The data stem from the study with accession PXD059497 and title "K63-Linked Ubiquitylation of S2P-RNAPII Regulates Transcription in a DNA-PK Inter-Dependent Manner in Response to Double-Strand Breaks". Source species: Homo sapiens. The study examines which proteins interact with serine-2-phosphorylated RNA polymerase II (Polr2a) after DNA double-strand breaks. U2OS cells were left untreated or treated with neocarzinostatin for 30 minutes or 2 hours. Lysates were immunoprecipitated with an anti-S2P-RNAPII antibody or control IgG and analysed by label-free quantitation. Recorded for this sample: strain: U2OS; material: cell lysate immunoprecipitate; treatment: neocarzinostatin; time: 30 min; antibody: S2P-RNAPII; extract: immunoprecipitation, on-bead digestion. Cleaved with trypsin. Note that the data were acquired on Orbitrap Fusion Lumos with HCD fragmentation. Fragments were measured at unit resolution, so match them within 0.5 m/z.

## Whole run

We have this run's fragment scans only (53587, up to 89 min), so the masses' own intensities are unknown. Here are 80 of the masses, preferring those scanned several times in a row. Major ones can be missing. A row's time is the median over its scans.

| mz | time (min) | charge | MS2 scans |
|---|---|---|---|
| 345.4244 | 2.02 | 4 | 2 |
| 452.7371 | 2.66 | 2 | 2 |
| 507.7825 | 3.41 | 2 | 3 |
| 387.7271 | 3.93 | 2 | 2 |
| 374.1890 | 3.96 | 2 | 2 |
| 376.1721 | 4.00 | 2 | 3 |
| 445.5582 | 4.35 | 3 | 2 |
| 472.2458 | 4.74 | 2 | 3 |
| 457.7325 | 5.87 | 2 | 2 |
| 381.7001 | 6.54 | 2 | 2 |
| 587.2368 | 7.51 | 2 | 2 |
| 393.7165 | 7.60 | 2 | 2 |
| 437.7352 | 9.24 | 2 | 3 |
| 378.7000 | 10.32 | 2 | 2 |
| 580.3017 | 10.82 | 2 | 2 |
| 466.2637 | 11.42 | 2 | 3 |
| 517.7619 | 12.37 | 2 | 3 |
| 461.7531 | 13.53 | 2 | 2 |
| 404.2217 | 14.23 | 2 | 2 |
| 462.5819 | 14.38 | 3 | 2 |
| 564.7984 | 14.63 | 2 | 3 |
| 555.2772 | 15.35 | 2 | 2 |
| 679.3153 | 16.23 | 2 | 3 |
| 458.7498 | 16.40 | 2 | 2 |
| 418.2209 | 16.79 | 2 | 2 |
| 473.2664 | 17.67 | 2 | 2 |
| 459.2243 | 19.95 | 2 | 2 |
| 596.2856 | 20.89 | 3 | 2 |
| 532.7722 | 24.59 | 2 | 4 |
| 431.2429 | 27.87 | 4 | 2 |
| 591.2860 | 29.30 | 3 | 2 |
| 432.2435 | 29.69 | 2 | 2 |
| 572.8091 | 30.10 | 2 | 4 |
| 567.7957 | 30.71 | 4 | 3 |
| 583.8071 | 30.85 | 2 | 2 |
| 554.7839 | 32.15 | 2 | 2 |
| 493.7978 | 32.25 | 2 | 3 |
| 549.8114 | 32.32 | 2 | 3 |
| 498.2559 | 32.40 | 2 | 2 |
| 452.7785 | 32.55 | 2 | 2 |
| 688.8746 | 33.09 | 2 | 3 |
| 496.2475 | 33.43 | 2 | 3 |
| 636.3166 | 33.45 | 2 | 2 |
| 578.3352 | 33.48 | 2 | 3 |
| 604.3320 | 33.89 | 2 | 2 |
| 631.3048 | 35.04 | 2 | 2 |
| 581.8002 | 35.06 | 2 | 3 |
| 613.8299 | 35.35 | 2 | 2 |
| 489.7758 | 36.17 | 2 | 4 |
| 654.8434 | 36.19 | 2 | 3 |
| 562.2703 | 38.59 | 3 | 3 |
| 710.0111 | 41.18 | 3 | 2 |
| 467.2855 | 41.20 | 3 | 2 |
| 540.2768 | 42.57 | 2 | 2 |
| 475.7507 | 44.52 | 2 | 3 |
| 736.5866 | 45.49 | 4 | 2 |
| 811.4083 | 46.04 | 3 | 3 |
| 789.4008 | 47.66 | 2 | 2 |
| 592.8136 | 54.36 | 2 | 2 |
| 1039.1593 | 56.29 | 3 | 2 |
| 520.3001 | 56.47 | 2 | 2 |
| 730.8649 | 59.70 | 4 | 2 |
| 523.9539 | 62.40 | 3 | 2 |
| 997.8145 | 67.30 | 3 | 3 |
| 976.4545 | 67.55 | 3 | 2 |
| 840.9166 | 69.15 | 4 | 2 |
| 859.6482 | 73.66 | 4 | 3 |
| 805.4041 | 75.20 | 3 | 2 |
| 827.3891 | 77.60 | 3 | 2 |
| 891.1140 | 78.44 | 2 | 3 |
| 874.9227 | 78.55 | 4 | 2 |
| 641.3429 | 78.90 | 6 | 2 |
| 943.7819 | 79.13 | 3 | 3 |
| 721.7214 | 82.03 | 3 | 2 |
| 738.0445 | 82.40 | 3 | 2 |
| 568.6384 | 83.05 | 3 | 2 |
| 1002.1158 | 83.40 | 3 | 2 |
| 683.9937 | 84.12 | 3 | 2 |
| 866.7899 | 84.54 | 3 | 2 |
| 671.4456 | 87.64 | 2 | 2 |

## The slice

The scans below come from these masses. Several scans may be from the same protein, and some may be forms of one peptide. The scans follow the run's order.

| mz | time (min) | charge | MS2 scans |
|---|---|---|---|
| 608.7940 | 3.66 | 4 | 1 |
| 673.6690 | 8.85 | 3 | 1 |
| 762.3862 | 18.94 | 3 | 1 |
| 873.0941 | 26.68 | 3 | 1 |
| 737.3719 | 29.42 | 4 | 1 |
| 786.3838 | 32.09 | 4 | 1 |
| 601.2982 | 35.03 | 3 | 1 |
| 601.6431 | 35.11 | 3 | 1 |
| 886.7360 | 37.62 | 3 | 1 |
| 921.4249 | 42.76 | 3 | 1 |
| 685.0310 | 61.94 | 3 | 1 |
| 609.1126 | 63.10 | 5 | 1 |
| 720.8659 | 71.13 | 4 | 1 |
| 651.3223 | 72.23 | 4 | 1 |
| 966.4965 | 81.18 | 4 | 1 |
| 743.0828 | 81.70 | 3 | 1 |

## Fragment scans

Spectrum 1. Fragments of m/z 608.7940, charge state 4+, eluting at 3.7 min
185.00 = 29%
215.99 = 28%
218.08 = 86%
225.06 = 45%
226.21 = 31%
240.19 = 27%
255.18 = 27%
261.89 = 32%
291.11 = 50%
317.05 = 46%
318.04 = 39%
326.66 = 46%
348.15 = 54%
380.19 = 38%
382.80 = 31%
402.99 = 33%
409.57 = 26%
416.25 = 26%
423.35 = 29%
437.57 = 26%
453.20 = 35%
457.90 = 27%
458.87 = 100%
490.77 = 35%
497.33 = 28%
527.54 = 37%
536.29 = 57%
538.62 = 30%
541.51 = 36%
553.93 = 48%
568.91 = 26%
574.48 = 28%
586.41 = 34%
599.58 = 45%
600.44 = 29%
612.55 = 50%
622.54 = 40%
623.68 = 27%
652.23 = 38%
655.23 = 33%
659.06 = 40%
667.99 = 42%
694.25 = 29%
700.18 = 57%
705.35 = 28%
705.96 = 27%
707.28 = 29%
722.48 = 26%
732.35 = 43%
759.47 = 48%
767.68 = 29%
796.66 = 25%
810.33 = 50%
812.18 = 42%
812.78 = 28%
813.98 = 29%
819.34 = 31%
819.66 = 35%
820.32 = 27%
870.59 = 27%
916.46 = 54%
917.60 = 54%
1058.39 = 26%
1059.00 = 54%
Candidates:
* GSKGGHGAASPSEKGAHPSGGADDVAK: 0.99
Identified fragments:
- y2, 218.08
- y3, 317.05
- y8, 732.35
- y9, 819.34
- y10, 916.46
- y10²⁺, 458.87
- y17²⁺, 812.18
- b7²⁺, 291.11
- b8, 652.23
- b8²⁺, 326.66
- b10, 810.33
- b18³⁺, 538.62
- b24²⁺, 1058.39
- b24³⁺, 705.96
- b3-H2O, 255.18
- b9-H2O, 705.35
- b20-H2O²⁺, 870.59
- y14²⁺ or b15²⁺, 655.23

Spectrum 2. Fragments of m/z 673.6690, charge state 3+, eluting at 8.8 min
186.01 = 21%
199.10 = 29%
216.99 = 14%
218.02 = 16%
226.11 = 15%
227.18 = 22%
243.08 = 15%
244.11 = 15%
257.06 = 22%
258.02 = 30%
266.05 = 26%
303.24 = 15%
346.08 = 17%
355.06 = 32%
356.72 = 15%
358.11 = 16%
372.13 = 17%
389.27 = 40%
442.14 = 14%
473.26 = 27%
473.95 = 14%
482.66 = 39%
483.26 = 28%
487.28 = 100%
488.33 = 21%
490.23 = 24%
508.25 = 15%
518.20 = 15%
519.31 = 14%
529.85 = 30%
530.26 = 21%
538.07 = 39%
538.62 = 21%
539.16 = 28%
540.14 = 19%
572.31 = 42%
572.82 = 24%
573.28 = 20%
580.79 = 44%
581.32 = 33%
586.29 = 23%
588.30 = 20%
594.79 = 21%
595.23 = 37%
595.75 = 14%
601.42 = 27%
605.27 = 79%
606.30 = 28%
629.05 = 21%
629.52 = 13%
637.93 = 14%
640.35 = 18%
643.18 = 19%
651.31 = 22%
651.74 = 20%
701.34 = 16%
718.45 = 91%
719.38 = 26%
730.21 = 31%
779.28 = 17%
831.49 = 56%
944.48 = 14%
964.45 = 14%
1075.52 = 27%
Candidates:
* SNRDKEC[+57.0215]GQLLISENQK: 0.99
Identified fragments:
- y3, 389.27
- y4, 518.20
- y5, 605.27
- y5²⁺, 303.24
- y6, 718.45
- y7, 831.49
- b4, 473.26
- b5, 601.42
- b9, 1075.52
- b9²⁺, 538.07
- b10²⁺, 595.23
- b11²⁺, 651.31
- y5-NH3, 588.30
- y5+i, 606.30
- y6+i, 719.38

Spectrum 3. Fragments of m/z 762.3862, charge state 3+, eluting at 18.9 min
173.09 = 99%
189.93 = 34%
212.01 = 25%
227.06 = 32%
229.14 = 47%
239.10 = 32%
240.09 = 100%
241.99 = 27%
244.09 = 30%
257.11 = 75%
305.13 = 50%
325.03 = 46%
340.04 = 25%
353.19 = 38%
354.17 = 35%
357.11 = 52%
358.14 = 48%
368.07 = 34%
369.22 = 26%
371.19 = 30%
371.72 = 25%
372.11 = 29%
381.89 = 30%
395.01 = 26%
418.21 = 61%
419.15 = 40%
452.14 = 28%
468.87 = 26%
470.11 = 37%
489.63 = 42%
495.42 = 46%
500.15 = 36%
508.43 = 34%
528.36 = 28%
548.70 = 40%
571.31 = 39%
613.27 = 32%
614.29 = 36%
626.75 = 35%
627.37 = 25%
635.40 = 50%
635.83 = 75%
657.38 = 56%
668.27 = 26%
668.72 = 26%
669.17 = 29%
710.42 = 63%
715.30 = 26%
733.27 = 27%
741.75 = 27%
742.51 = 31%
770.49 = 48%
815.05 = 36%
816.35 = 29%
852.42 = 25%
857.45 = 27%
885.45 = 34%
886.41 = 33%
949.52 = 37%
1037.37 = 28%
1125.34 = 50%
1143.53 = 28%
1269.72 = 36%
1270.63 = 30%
Candidates:
* SRGKVEIDQQQLTQQQLN[+0.9840]GN: 0.50
* none of these: 0.50
Identified fragments:
- y2, 189.93
- y3, 305.13
- y4, 418.21
- b2, 244.09
- b5, 528.36
- b6, 657.38
- b7, 770.49
- b8, 885.45
- b10²⁺, 571.31
- b11, 1269.72
- b11²⁺, 635.40
- b13²⁺, 742.51
- b13³⁺, 495.42
- a8, 857.45
- b11+i, 1270.63

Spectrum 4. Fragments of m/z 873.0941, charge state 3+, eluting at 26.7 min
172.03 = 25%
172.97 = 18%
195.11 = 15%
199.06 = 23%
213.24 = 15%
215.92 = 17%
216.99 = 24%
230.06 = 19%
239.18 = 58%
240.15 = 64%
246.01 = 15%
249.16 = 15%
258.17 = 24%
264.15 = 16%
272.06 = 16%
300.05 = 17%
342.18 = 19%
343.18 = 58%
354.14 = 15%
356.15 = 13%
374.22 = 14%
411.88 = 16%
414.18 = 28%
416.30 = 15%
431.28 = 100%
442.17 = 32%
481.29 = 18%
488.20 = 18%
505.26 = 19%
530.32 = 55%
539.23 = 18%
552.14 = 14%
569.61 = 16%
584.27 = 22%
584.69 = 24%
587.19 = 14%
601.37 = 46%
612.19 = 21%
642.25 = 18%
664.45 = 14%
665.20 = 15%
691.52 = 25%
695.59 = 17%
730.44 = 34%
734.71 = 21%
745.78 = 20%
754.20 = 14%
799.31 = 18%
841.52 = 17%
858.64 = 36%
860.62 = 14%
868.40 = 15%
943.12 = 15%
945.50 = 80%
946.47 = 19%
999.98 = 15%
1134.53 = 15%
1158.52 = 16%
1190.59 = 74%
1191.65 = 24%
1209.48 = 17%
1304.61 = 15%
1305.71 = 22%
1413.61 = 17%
Candidates:
* QKPMNVGLSETQNGGMSQEAVGNIK: 0.99
Identified fragments:
- y3, 374.22
- y4, 431.28
- y5, 530.32
- y6, 601.37
- y7, 730.44
- y8, 858.64
- y9, 945.50
- y12, 1190.59
- y13, 1304.61
- b3, 354.14
- b8, 868.40
- b2-H2O, 239.18
- b2-NH3, 240.15
- b19-H2O²⁺, 999.98
- y9+i, 946.47
- y12+i, 1191.65

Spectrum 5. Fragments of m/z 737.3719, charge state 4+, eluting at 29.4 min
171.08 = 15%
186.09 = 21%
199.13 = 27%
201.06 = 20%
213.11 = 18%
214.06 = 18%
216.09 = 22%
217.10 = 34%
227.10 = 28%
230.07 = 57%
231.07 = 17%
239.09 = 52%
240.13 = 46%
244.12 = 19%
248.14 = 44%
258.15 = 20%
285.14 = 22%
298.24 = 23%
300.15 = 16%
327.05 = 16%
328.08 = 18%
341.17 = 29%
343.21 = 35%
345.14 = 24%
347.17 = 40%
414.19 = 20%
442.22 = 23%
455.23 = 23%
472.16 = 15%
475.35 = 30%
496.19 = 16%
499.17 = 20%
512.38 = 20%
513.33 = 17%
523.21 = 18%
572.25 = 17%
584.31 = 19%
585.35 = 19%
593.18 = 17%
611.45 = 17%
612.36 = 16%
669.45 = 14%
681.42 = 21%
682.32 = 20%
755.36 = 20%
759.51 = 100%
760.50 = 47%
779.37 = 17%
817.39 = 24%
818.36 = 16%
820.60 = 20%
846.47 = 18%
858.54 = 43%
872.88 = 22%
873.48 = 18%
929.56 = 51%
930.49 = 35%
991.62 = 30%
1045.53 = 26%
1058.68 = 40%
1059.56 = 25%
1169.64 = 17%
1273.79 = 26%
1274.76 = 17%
Candidates:
* QKPMNVGLSETQN[+0.9840]GGMSQEAVGNIKVTK: 0.50
* QKPMNVGLSETQNGGMSQ[+0.9840]EAVGNIKVTK: 0.30
* none of these: 0.20
Positional isomers that this scan does not fully resolve.
Identified fragments under the best match:
- y2, 248.14
- y3, 347.17
- y4, 475.35
- y7, 759.51
- y8, 858.54
- y9, 929.56
- y10, 1058.68
- y12, 1273.79
- y16²⁺, 817.39
- b5²⁺, 300.15
- b7, 755.36
- y11-NH3, 1169.64
- b2-H2O, 239.09
- y7+i, 760.50
- y9+i, 930.49
- y10+i, 1059.56
- y12+i, 1274.76

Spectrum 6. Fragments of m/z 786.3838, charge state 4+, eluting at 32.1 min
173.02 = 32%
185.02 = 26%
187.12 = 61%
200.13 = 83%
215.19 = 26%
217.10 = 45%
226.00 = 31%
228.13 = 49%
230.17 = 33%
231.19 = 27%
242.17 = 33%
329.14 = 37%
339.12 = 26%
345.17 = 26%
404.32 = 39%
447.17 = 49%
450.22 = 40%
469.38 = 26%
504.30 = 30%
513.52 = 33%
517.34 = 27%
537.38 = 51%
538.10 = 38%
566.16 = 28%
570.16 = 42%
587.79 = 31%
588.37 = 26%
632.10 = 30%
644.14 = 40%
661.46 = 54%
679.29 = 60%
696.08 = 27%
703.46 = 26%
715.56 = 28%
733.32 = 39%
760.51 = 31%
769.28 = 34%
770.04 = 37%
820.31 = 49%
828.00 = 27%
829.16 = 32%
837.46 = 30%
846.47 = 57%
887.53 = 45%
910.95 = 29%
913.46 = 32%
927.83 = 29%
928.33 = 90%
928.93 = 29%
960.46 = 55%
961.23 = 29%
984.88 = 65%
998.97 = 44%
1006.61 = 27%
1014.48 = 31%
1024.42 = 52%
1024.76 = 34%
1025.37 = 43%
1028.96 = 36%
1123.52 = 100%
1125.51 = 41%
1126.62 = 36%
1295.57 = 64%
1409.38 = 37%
Candidates:
* NLKFQGASNLTLSETQNGDVSEETMGSRK with an M+1 precursor: 0.90
* NLKFQGASNLTLSETQN[+0.9840]GDVSEETMGSRK: 0.05
Deamidation and a 13C precursor both add about 1 Da.
Identified fragments under the best match:
- y4, 447.17
- y6, 679.29
- y8²⁺, 469.38
- y9, 1024.42
- y10, 1123.52
- y12, 1295.57
- y14²⁺, 769.28
- y14³⁺, 513.52
- y15²⁺, 820.31
- y17²⁺, 928.33
- y18²⁺, 984.88
- b2, 228.13
- b6²⁺, 345.17
- b8, 846.47
- b9, 960.46
- b10²⁺, 537.38
- b11²⁺, 587.79
- b3-NH3, 339.12
- a2, 200.13

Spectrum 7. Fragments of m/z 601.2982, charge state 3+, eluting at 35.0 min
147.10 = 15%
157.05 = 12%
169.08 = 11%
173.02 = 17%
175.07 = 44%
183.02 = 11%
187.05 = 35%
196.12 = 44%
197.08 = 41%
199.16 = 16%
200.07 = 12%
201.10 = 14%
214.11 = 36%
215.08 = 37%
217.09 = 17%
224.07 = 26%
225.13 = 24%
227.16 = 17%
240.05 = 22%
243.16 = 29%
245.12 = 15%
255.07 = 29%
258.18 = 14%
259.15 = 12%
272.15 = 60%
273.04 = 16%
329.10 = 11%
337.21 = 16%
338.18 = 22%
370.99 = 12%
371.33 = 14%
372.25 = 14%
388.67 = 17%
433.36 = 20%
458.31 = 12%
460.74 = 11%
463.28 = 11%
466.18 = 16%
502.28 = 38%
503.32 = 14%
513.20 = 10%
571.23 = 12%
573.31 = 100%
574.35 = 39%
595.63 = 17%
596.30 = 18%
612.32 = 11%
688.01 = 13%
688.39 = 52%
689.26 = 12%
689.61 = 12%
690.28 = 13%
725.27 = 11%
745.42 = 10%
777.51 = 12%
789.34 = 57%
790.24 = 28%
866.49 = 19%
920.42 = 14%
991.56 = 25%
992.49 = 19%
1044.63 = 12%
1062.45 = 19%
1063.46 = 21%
Candidates:
* [-17.0265]-QLLEEKAAM[+15.9949]TDAMVPR: 0.99
Identified fragments:
- y1, 175.07
- y2, 272.15
- y3, 371.33
- y4, 502.28
- y5, 573.31
- y6, 688.39
- b3, 338.18
- b5, 596.30
- b8, 866.49
- y7 or y14²⁺, 789.34
- y4+i, 503.32
- y5+i, 574.35
- y6+i, 689.26

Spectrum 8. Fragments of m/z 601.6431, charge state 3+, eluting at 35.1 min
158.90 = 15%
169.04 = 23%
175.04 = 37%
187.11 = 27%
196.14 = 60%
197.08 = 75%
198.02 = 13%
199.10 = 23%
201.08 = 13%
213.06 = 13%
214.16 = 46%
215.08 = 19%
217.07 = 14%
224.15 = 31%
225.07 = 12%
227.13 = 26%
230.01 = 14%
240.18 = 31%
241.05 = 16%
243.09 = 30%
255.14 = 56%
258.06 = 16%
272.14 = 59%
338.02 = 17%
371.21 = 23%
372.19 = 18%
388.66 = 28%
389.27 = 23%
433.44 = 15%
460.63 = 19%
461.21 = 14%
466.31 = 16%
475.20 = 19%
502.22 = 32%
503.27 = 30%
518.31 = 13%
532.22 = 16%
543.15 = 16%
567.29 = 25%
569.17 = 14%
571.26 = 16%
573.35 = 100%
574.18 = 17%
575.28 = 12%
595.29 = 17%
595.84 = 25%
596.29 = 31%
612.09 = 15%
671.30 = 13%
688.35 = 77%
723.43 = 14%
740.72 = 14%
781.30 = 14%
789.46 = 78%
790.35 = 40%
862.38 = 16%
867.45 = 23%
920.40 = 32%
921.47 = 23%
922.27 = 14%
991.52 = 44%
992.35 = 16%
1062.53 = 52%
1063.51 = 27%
Against scan 7, this peptide measures about 1.03 Da heavier. The peaks in common include that scan's y1, y2, y3, y4, y5 and y6.
Candidates:
* QLLEEKAAMTDAMVPR: 0.99
Identified fragments:
- y1, 175.04
- y2, 272.14
- y3, 371.21
- y4, 502.22
- y5, 573.35
- y6, 688.35
- y7, 789.46
- y8, 920.40
- y8²⁺, 460.63
- y9, 991.52
- y10, 1062.53
- y10²⁺, 532.22
- y14²⁺, 781.30
- y2-NH3, 255.14
- y6-NH3, 671.30
- b2-H2O, 224.15
- b4-H2O, 466.31
- b5-H2O, 595.29
- b6-H2O, 723.43
- b8-H2O²⁺, 433.44
- a2, 214.16
- y5+i, 574.18
- y7+i, 790.35
- y8+i, 921.47
- y9+i, 992.35
- y10+i, 1063.51

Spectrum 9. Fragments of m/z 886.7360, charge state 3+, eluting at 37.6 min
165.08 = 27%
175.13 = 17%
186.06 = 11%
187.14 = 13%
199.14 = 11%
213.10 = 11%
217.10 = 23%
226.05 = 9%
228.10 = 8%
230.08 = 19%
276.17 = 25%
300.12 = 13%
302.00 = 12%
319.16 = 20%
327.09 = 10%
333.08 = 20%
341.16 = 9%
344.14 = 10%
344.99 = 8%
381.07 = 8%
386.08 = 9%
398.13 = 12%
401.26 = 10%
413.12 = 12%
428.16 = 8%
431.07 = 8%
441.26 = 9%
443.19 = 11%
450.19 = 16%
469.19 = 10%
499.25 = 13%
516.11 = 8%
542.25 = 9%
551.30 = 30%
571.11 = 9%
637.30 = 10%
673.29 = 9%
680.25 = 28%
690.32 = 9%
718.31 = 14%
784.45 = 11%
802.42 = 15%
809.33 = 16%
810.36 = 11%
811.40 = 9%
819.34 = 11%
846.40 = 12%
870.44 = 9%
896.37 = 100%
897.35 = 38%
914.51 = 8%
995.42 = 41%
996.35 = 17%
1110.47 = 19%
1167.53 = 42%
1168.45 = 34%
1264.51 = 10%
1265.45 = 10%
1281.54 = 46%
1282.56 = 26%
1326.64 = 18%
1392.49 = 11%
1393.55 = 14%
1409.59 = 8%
Candidates:
* FQGASNLTLSETQNGDVSEETMGSR: 0.99
Identified fragments:
- y1, 175.13
- y3, 319.16
- y4, 450.19
- y5, 551.30
- y6, 680.25
- y7, 809.33
- y8, 896.37
- y9, 995.42
- y10, 1110.47
- y11, 1167.53
- y12, 1281.54
- y13, 1409.59
- b2, 276.17
- b3, 333.08
- b7, 718.31
- b8, 819.34
- y12-NH3, 1264.51
- b4-H2O, 386.08
- b9-H2O, 914.51
- a7, 690.32
- y8+i, 897.35
- y9+i, 996.35
- y11+i, 1168.45
- y12-NH3+i, 1265.45
- y12+i, 1282.56

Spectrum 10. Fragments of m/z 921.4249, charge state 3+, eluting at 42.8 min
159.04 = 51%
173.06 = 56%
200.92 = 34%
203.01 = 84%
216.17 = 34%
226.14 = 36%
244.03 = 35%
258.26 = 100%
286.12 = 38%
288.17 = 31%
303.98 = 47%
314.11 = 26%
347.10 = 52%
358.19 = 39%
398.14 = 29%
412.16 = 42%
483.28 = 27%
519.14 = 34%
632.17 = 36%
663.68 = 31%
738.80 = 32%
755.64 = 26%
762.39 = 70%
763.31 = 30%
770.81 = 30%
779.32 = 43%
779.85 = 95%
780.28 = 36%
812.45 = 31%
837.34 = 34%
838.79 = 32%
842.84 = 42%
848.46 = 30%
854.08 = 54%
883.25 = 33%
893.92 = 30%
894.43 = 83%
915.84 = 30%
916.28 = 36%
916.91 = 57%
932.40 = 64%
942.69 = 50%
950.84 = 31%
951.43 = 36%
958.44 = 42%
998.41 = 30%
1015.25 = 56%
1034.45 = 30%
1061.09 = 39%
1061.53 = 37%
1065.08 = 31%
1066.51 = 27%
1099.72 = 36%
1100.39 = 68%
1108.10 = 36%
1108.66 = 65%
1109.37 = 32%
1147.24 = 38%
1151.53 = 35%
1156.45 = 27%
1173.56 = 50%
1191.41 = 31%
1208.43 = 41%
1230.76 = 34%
Candidates:
* SDTNEWNKNDDRLLQ[+0.9840]AVENGDAEK: 0.45
* SDTNEWNKNDDRLLQAVEN[+0.9840]GDAEK: 0.15
* SDTNEWN[+0.9840]KNDDRLLQAVENGDAEK: 0.15
* SDTNEWNKN[+0.9840]DDRLLQAVENGDAEK: 0.10
* none of these: 0.15
Positional isomers that this scan does not fully resolve.
Identified fragments under the best match:
- y3, 347.10
- y5, 519.14
- y7, 762.39
- y9, 932.40
- y10, 1061.53
- y14²⁺, 779.85
- y15²⁺, 837.34
- y16²⁺, 894.43
- y17²⁺, 958.44
- y18²⁺, 1015.25
- y19²⁺, 1108.66
- b2, 203.01
- b3, 303.98
- b15²⁺, 916.28
- b16²⁺, 951.43
- b21²⁺, 1208.43
- y11-H2O, 1156.45
- y14-H2O²⁺, 770.81
- Imm-W, 159.04
- y7+i, 763.31

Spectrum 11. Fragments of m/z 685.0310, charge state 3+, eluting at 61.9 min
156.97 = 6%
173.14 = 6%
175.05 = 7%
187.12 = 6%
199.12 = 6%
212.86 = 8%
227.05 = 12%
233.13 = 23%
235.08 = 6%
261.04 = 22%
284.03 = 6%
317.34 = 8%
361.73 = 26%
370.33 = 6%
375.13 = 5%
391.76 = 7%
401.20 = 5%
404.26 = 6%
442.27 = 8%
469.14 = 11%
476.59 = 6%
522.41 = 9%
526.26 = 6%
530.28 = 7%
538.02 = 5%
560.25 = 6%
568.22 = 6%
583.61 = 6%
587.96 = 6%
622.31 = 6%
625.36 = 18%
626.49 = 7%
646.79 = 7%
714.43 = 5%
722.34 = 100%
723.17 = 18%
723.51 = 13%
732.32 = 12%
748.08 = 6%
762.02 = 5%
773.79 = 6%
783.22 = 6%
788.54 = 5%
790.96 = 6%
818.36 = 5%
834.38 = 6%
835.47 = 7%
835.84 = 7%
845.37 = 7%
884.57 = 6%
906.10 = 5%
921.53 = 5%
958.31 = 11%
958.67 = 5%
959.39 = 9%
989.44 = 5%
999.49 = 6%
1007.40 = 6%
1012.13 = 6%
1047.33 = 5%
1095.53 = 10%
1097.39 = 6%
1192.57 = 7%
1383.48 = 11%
Candidates:
* LLKGGSESGEPYIPGVFFR: 0.90
Identified fragments:
- y1, 175.05
- y3, 469.14
- y4, 568.22
- y5, 625.36
- y6, 722.34
- y6²⁺, 361.73
- y7, 835.47
- y9, 1095.53
- b2, 227.05
- b10, 958.31
- y7-NH3, 818.36
- a2, 199.12
- y5+i, 626.49
- y6+i, 723.17

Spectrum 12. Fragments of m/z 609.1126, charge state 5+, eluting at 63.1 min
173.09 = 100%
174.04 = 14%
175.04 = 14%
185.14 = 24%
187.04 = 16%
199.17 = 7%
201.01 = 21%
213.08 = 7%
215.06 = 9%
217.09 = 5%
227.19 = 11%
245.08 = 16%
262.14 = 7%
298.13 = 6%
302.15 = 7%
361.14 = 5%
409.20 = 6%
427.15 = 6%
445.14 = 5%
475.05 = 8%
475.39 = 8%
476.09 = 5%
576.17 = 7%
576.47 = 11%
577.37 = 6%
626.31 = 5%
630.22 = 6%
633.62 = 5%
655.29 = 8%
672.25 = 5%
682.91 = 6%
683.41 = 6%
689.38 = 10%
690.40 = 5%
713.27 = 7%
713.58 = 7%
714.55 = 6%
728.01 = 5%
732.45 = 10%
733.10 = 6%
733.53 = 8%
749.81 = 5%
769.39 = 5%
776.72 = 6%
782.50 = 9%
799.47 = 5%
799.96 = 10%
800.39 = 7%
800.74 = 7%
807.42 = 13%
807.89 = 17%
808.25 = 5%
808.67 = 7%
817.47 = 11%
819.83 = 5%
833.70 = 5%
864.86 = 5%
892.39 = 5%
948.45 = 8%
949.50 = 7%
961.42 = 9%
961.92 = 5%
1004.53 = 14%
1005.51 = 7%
Candidates:
* SLEDVTAEYIHKAEHEKLMQLTNVSR: 0.99
Identified fragments:
- y1, 175.04
- y2, 262.14
- y3, 361.14
- y5, 576.47
- y6, 689.38
- y7, 817.47
- y8, 948.45
- y16²⁺, 961.42
- y20³⁺, 799.96
- b2, 201.01
- b4, 445.14
- y2-NH3, 245.08
- y7-H2O, 799.47
- b4-H2O, 427.15
- a2, 173.09
- a3, 302.15
- y4 or y8²⁺, 475.05
- y5+i, 577.37
- y6+i, 690.40
- y8+i, 949.50

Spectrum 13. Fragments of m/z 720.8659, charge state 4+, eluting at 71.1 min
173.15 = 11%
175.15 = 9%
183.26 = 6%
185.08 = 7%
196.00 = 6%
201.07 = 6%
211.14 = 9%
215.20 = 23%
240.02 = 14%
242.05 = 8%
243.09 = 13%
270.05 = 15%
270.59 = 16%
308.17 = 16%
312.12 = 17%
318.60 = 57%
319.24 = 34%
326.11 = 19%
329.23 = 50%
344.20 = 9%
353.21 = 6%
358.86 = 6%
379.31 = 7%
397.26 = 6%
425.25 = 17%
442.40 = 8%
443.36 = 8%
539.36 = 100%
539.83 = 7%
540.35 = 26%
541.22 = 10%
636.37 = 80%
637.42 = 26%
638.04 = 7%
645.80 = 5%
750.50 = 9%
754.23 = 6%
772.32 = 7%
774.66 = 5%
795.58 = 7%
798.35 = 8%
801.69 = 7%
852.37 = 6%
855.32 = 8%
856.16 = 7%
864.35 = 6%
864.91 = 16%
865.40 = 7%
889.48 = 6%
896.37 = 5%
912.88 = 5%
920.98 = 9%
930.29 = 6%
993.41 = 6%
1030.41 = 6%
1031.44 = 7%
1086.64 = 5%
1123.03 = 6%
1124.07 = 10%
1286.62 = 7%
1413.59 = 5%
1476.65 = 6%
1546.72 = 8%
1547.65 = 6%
Candidates:
* ELTVQKAEALMRELDEEGSDPPLPGR: 0.90
Identified fragments:
- y1, 175.15
- y3, 329.23
- y4, 442.40
- y5, 539.36
- y5²⁺, 270.59
- y6, 636.37
- y6²⁺, 318.60
- b2, 243.09
- b3, 344.20
- b4, 443.36
- b13²⁺, 750.50
- b15²⁺, 864.91
- b20²⁺, 1123.03
- y3-NH3, 312.12
- b3-H2O, 326.11
- a2, 215.20
- b4-H2O or y4-NH3, 425.25
- y6+i, 637.42

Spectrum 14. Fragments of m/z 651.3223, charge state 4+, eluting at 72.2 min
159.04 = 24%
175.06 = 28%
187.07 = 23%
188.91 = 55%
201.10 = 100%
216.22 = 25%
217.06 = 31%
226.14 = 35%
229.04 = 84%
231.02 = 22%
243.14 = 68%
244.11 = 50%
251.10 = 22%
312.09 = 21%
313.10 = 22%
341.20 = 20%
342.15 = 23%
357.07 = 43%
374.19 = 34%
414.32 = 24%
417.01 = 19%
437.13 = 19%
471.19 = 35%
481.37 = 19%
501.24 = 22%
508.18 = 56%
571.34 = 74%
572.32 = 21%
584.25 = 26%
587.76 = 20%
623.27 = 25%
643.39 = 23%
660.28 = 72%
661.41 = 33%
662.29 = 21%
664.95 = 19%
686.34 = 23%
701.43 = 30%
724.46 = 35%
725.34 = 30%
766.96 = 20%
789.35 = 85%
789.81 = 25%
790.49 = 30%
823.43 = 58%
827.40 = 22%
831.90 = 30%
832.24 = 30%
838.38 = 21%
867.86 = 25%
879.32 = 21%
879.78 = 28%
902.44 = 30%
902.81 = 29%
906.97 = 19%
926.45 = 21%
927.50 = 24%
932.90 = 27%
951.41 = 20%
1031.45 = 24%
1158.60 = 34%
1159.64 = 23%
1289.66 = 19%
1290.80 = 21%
Candidates:
* INNEIDQLMNQMQQIETQQRK: 0.99
Identified fragments:
- y3²⁺, 216.22
- y5, 660.28
- y6, 789.35
- y7, 902.44
- y9, 1158.60
- y10, 1289.66
- y13²⁺, 832.24
- b3, 342.15
- b4, 471.19
- b5, 584.25
- b7, 827.40
- y5-NH3, 643.39
- b7²⁺ or y3-NH3, 414.32
- y5+i, 661.41
- y9+i, 1159.64

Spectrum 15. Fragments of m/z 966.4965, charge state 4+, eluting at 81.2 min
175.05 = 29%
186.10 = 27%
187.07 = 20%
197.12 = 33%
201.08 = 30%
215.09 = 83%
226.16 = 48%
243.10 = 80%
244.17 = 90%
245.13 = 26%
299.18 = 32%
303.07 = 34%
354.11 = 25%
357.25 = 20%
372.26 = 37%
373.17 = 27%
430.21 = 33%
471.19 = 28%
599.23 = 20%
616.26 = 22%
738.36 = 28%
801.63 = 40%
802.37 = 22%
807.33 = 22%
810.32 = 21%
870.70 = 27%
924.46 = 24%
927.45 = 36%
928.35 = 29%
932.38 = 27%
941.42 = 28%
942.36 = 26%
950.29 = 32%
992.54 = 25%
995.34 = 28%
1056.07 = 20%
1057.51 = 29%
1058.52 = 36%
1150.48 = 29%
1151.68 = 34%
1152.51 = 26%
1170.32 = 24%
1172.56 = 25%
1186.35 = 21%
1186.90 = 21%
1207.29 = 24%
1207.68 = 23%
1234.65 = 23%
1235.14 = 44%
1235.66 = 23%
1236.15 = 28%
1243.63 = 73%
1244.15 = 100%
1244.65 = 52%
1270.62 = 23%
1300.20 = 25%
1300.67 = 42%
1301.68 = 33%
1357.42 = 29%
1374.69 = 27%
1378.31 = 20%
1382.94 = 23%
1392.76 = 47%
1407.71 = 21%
Candidates:
* EIIQDVTLHDLDVANARPQGGQDILSMMGQLMKPK with an M+1 precursor: 0.85
* none of these: 0.15
Identified fragments:
- y2, 244.17
- y3, 372.26
- y5, 616.26
- y7, 801.63
- y8, 932.38
- y19²⁺, 1058.52
- y26²⁺, 1407.71
- b2, 243.10
- b5, 599.23
- b12, 1392.76
- b23²⁺, 1243.63
- b24²⁺, 1300.20
- y2-H2O, 226.16
- b12-H2O, 1374.69
- b19-H2O²⁺, 1056.07
- b23-H2O²⁺, 1234.65
- a2, 215.09
- y10 or y21²⁺, 1150.48
- y22²⁺ or b22²⁺, 1186.35
- b33³⁺ or y33³⁺, 1207.29

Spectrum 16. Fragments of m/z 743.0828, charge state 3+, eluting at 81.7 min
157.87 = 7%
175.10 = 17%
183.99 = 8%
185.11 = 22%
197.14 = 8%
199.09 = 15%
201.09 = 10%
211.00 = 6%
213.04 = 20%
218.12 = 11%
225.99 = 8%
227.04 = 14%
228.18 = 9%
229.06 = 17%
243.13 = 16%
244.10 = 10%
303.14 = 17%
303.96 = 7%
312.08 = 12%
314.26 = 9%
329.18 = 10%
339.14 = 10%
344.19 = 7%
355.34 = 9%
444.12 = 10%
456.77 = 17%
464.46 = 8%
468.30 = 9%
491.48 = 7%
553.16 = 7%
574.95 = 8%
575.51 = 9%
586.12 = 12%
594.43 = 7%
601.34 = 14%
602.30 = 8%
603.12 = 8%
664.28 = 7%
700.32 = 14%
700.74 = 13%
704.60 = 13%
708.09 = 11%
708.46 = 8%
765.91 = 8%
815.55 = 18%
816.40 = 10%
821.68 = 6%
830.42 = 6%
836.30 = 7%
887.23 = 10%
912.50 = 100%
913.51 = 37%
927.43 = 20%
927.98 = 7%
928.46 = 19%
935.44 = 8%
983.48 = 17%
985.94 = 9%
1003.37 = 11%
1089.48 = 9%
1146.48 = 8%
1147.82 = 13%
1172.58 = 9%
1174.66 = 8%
Candidates:
* QKLLLELDQYAPDVAELIR: 0.99
Identified fragments:
- y1, 175.10
- y3²⁺, 201.09
- y5, 601.34
- y6, 700.32
- y7, 815.55
- y8, 912.50
- y8²⁺, 456.77
- y9, 983.48
- y10, 1146.48
- y17²⁺, 985.94
- b6-NH3, 708.46
- b8-H2O, 935.44
- a2, 229.06
- y8+i, 913.51

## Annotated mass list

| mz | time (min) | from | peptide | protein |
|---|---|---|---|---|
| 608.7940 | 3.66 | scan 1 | GSKGGHGAASPSEKGAHPSGGADDVAK | CKAP4 |
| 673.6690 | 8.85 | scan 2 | SNRDKEC[+57.0215]GQLLISENQK | PHF6 |
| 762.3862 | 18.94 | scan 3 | SRGKVEIDQQQLTQQQLN[+0.9840]GN (only a guess) | PHF6, if the peptide is right |
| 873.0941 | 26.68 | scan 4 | QKPMNVGLSETQNGGMSQEAVGNIK | DDX18 |
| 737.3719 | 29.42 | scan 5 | QKPMNVGLSETQN[+0.9840]GGMSQEAVGNIKVTK (uncertain) | DDX18, if the peptide is right |
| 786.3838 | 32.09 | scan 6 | NLKFQGASNLTLSETQNGDVSEETMGSRK with an M+1 precursor | DDX18 |
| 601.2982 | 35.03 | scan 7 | [-17.0265]-QLLEEKAAM[+15.9949]TDAMVPR | RAI14 |
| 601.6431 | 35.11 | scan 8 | QLLEEKAAMTDAMVPR | RAI14 |
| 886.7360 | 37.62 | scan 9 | FQGASNLTLSETQNGDVSEETMGSR | DDX18 |
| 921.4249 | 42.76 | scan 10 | SDTNEWNKNDDRLLQ[+0.9840]AVENGDAEK (site uncertain) | RAI14 |
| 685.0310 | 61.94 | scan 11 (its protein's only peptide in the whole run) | LLKGGSESGEPYIPGVFFR | METTL17 (rests on one peptide) |
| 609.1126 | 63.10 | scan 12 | SLEDVTAEYIHKAEHEKLMQLTNVSR | RAI14 |
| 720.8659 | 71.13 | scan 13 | ELTVQKAEALMRELDEEGSDPPLPGR | CHLSN |
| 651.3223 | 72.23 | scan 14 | INNEIDQLMNQMQQIETQQRK | SMC3 |
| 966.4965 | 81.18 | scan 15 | EIIQDVTLHDLDVANARPQGGQDILSMMGQLMKPK with an M+1 precursor | RUVBL1 |
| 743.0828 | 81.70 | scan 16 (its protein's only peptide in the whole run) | QKLLLELDQYAPDVAELIR | PIGU (rests on one peptide) |

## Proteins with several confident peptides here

- Scans 4, 6 and 9: 3 peptides of ATP-dependent RNA helicase DDX18 (DDX18, Q9NVP1). These scans cover residues 24-52 and 58-82 of its 670 residues. Scan 5 may belong here too.
- Scans 7, 8, 10 and 12: 3 peptides of Ankycorbin (RAI14, Q9P0K7). These scans cover residues 11-34, 667-692 and 771-786 of its 980 residues.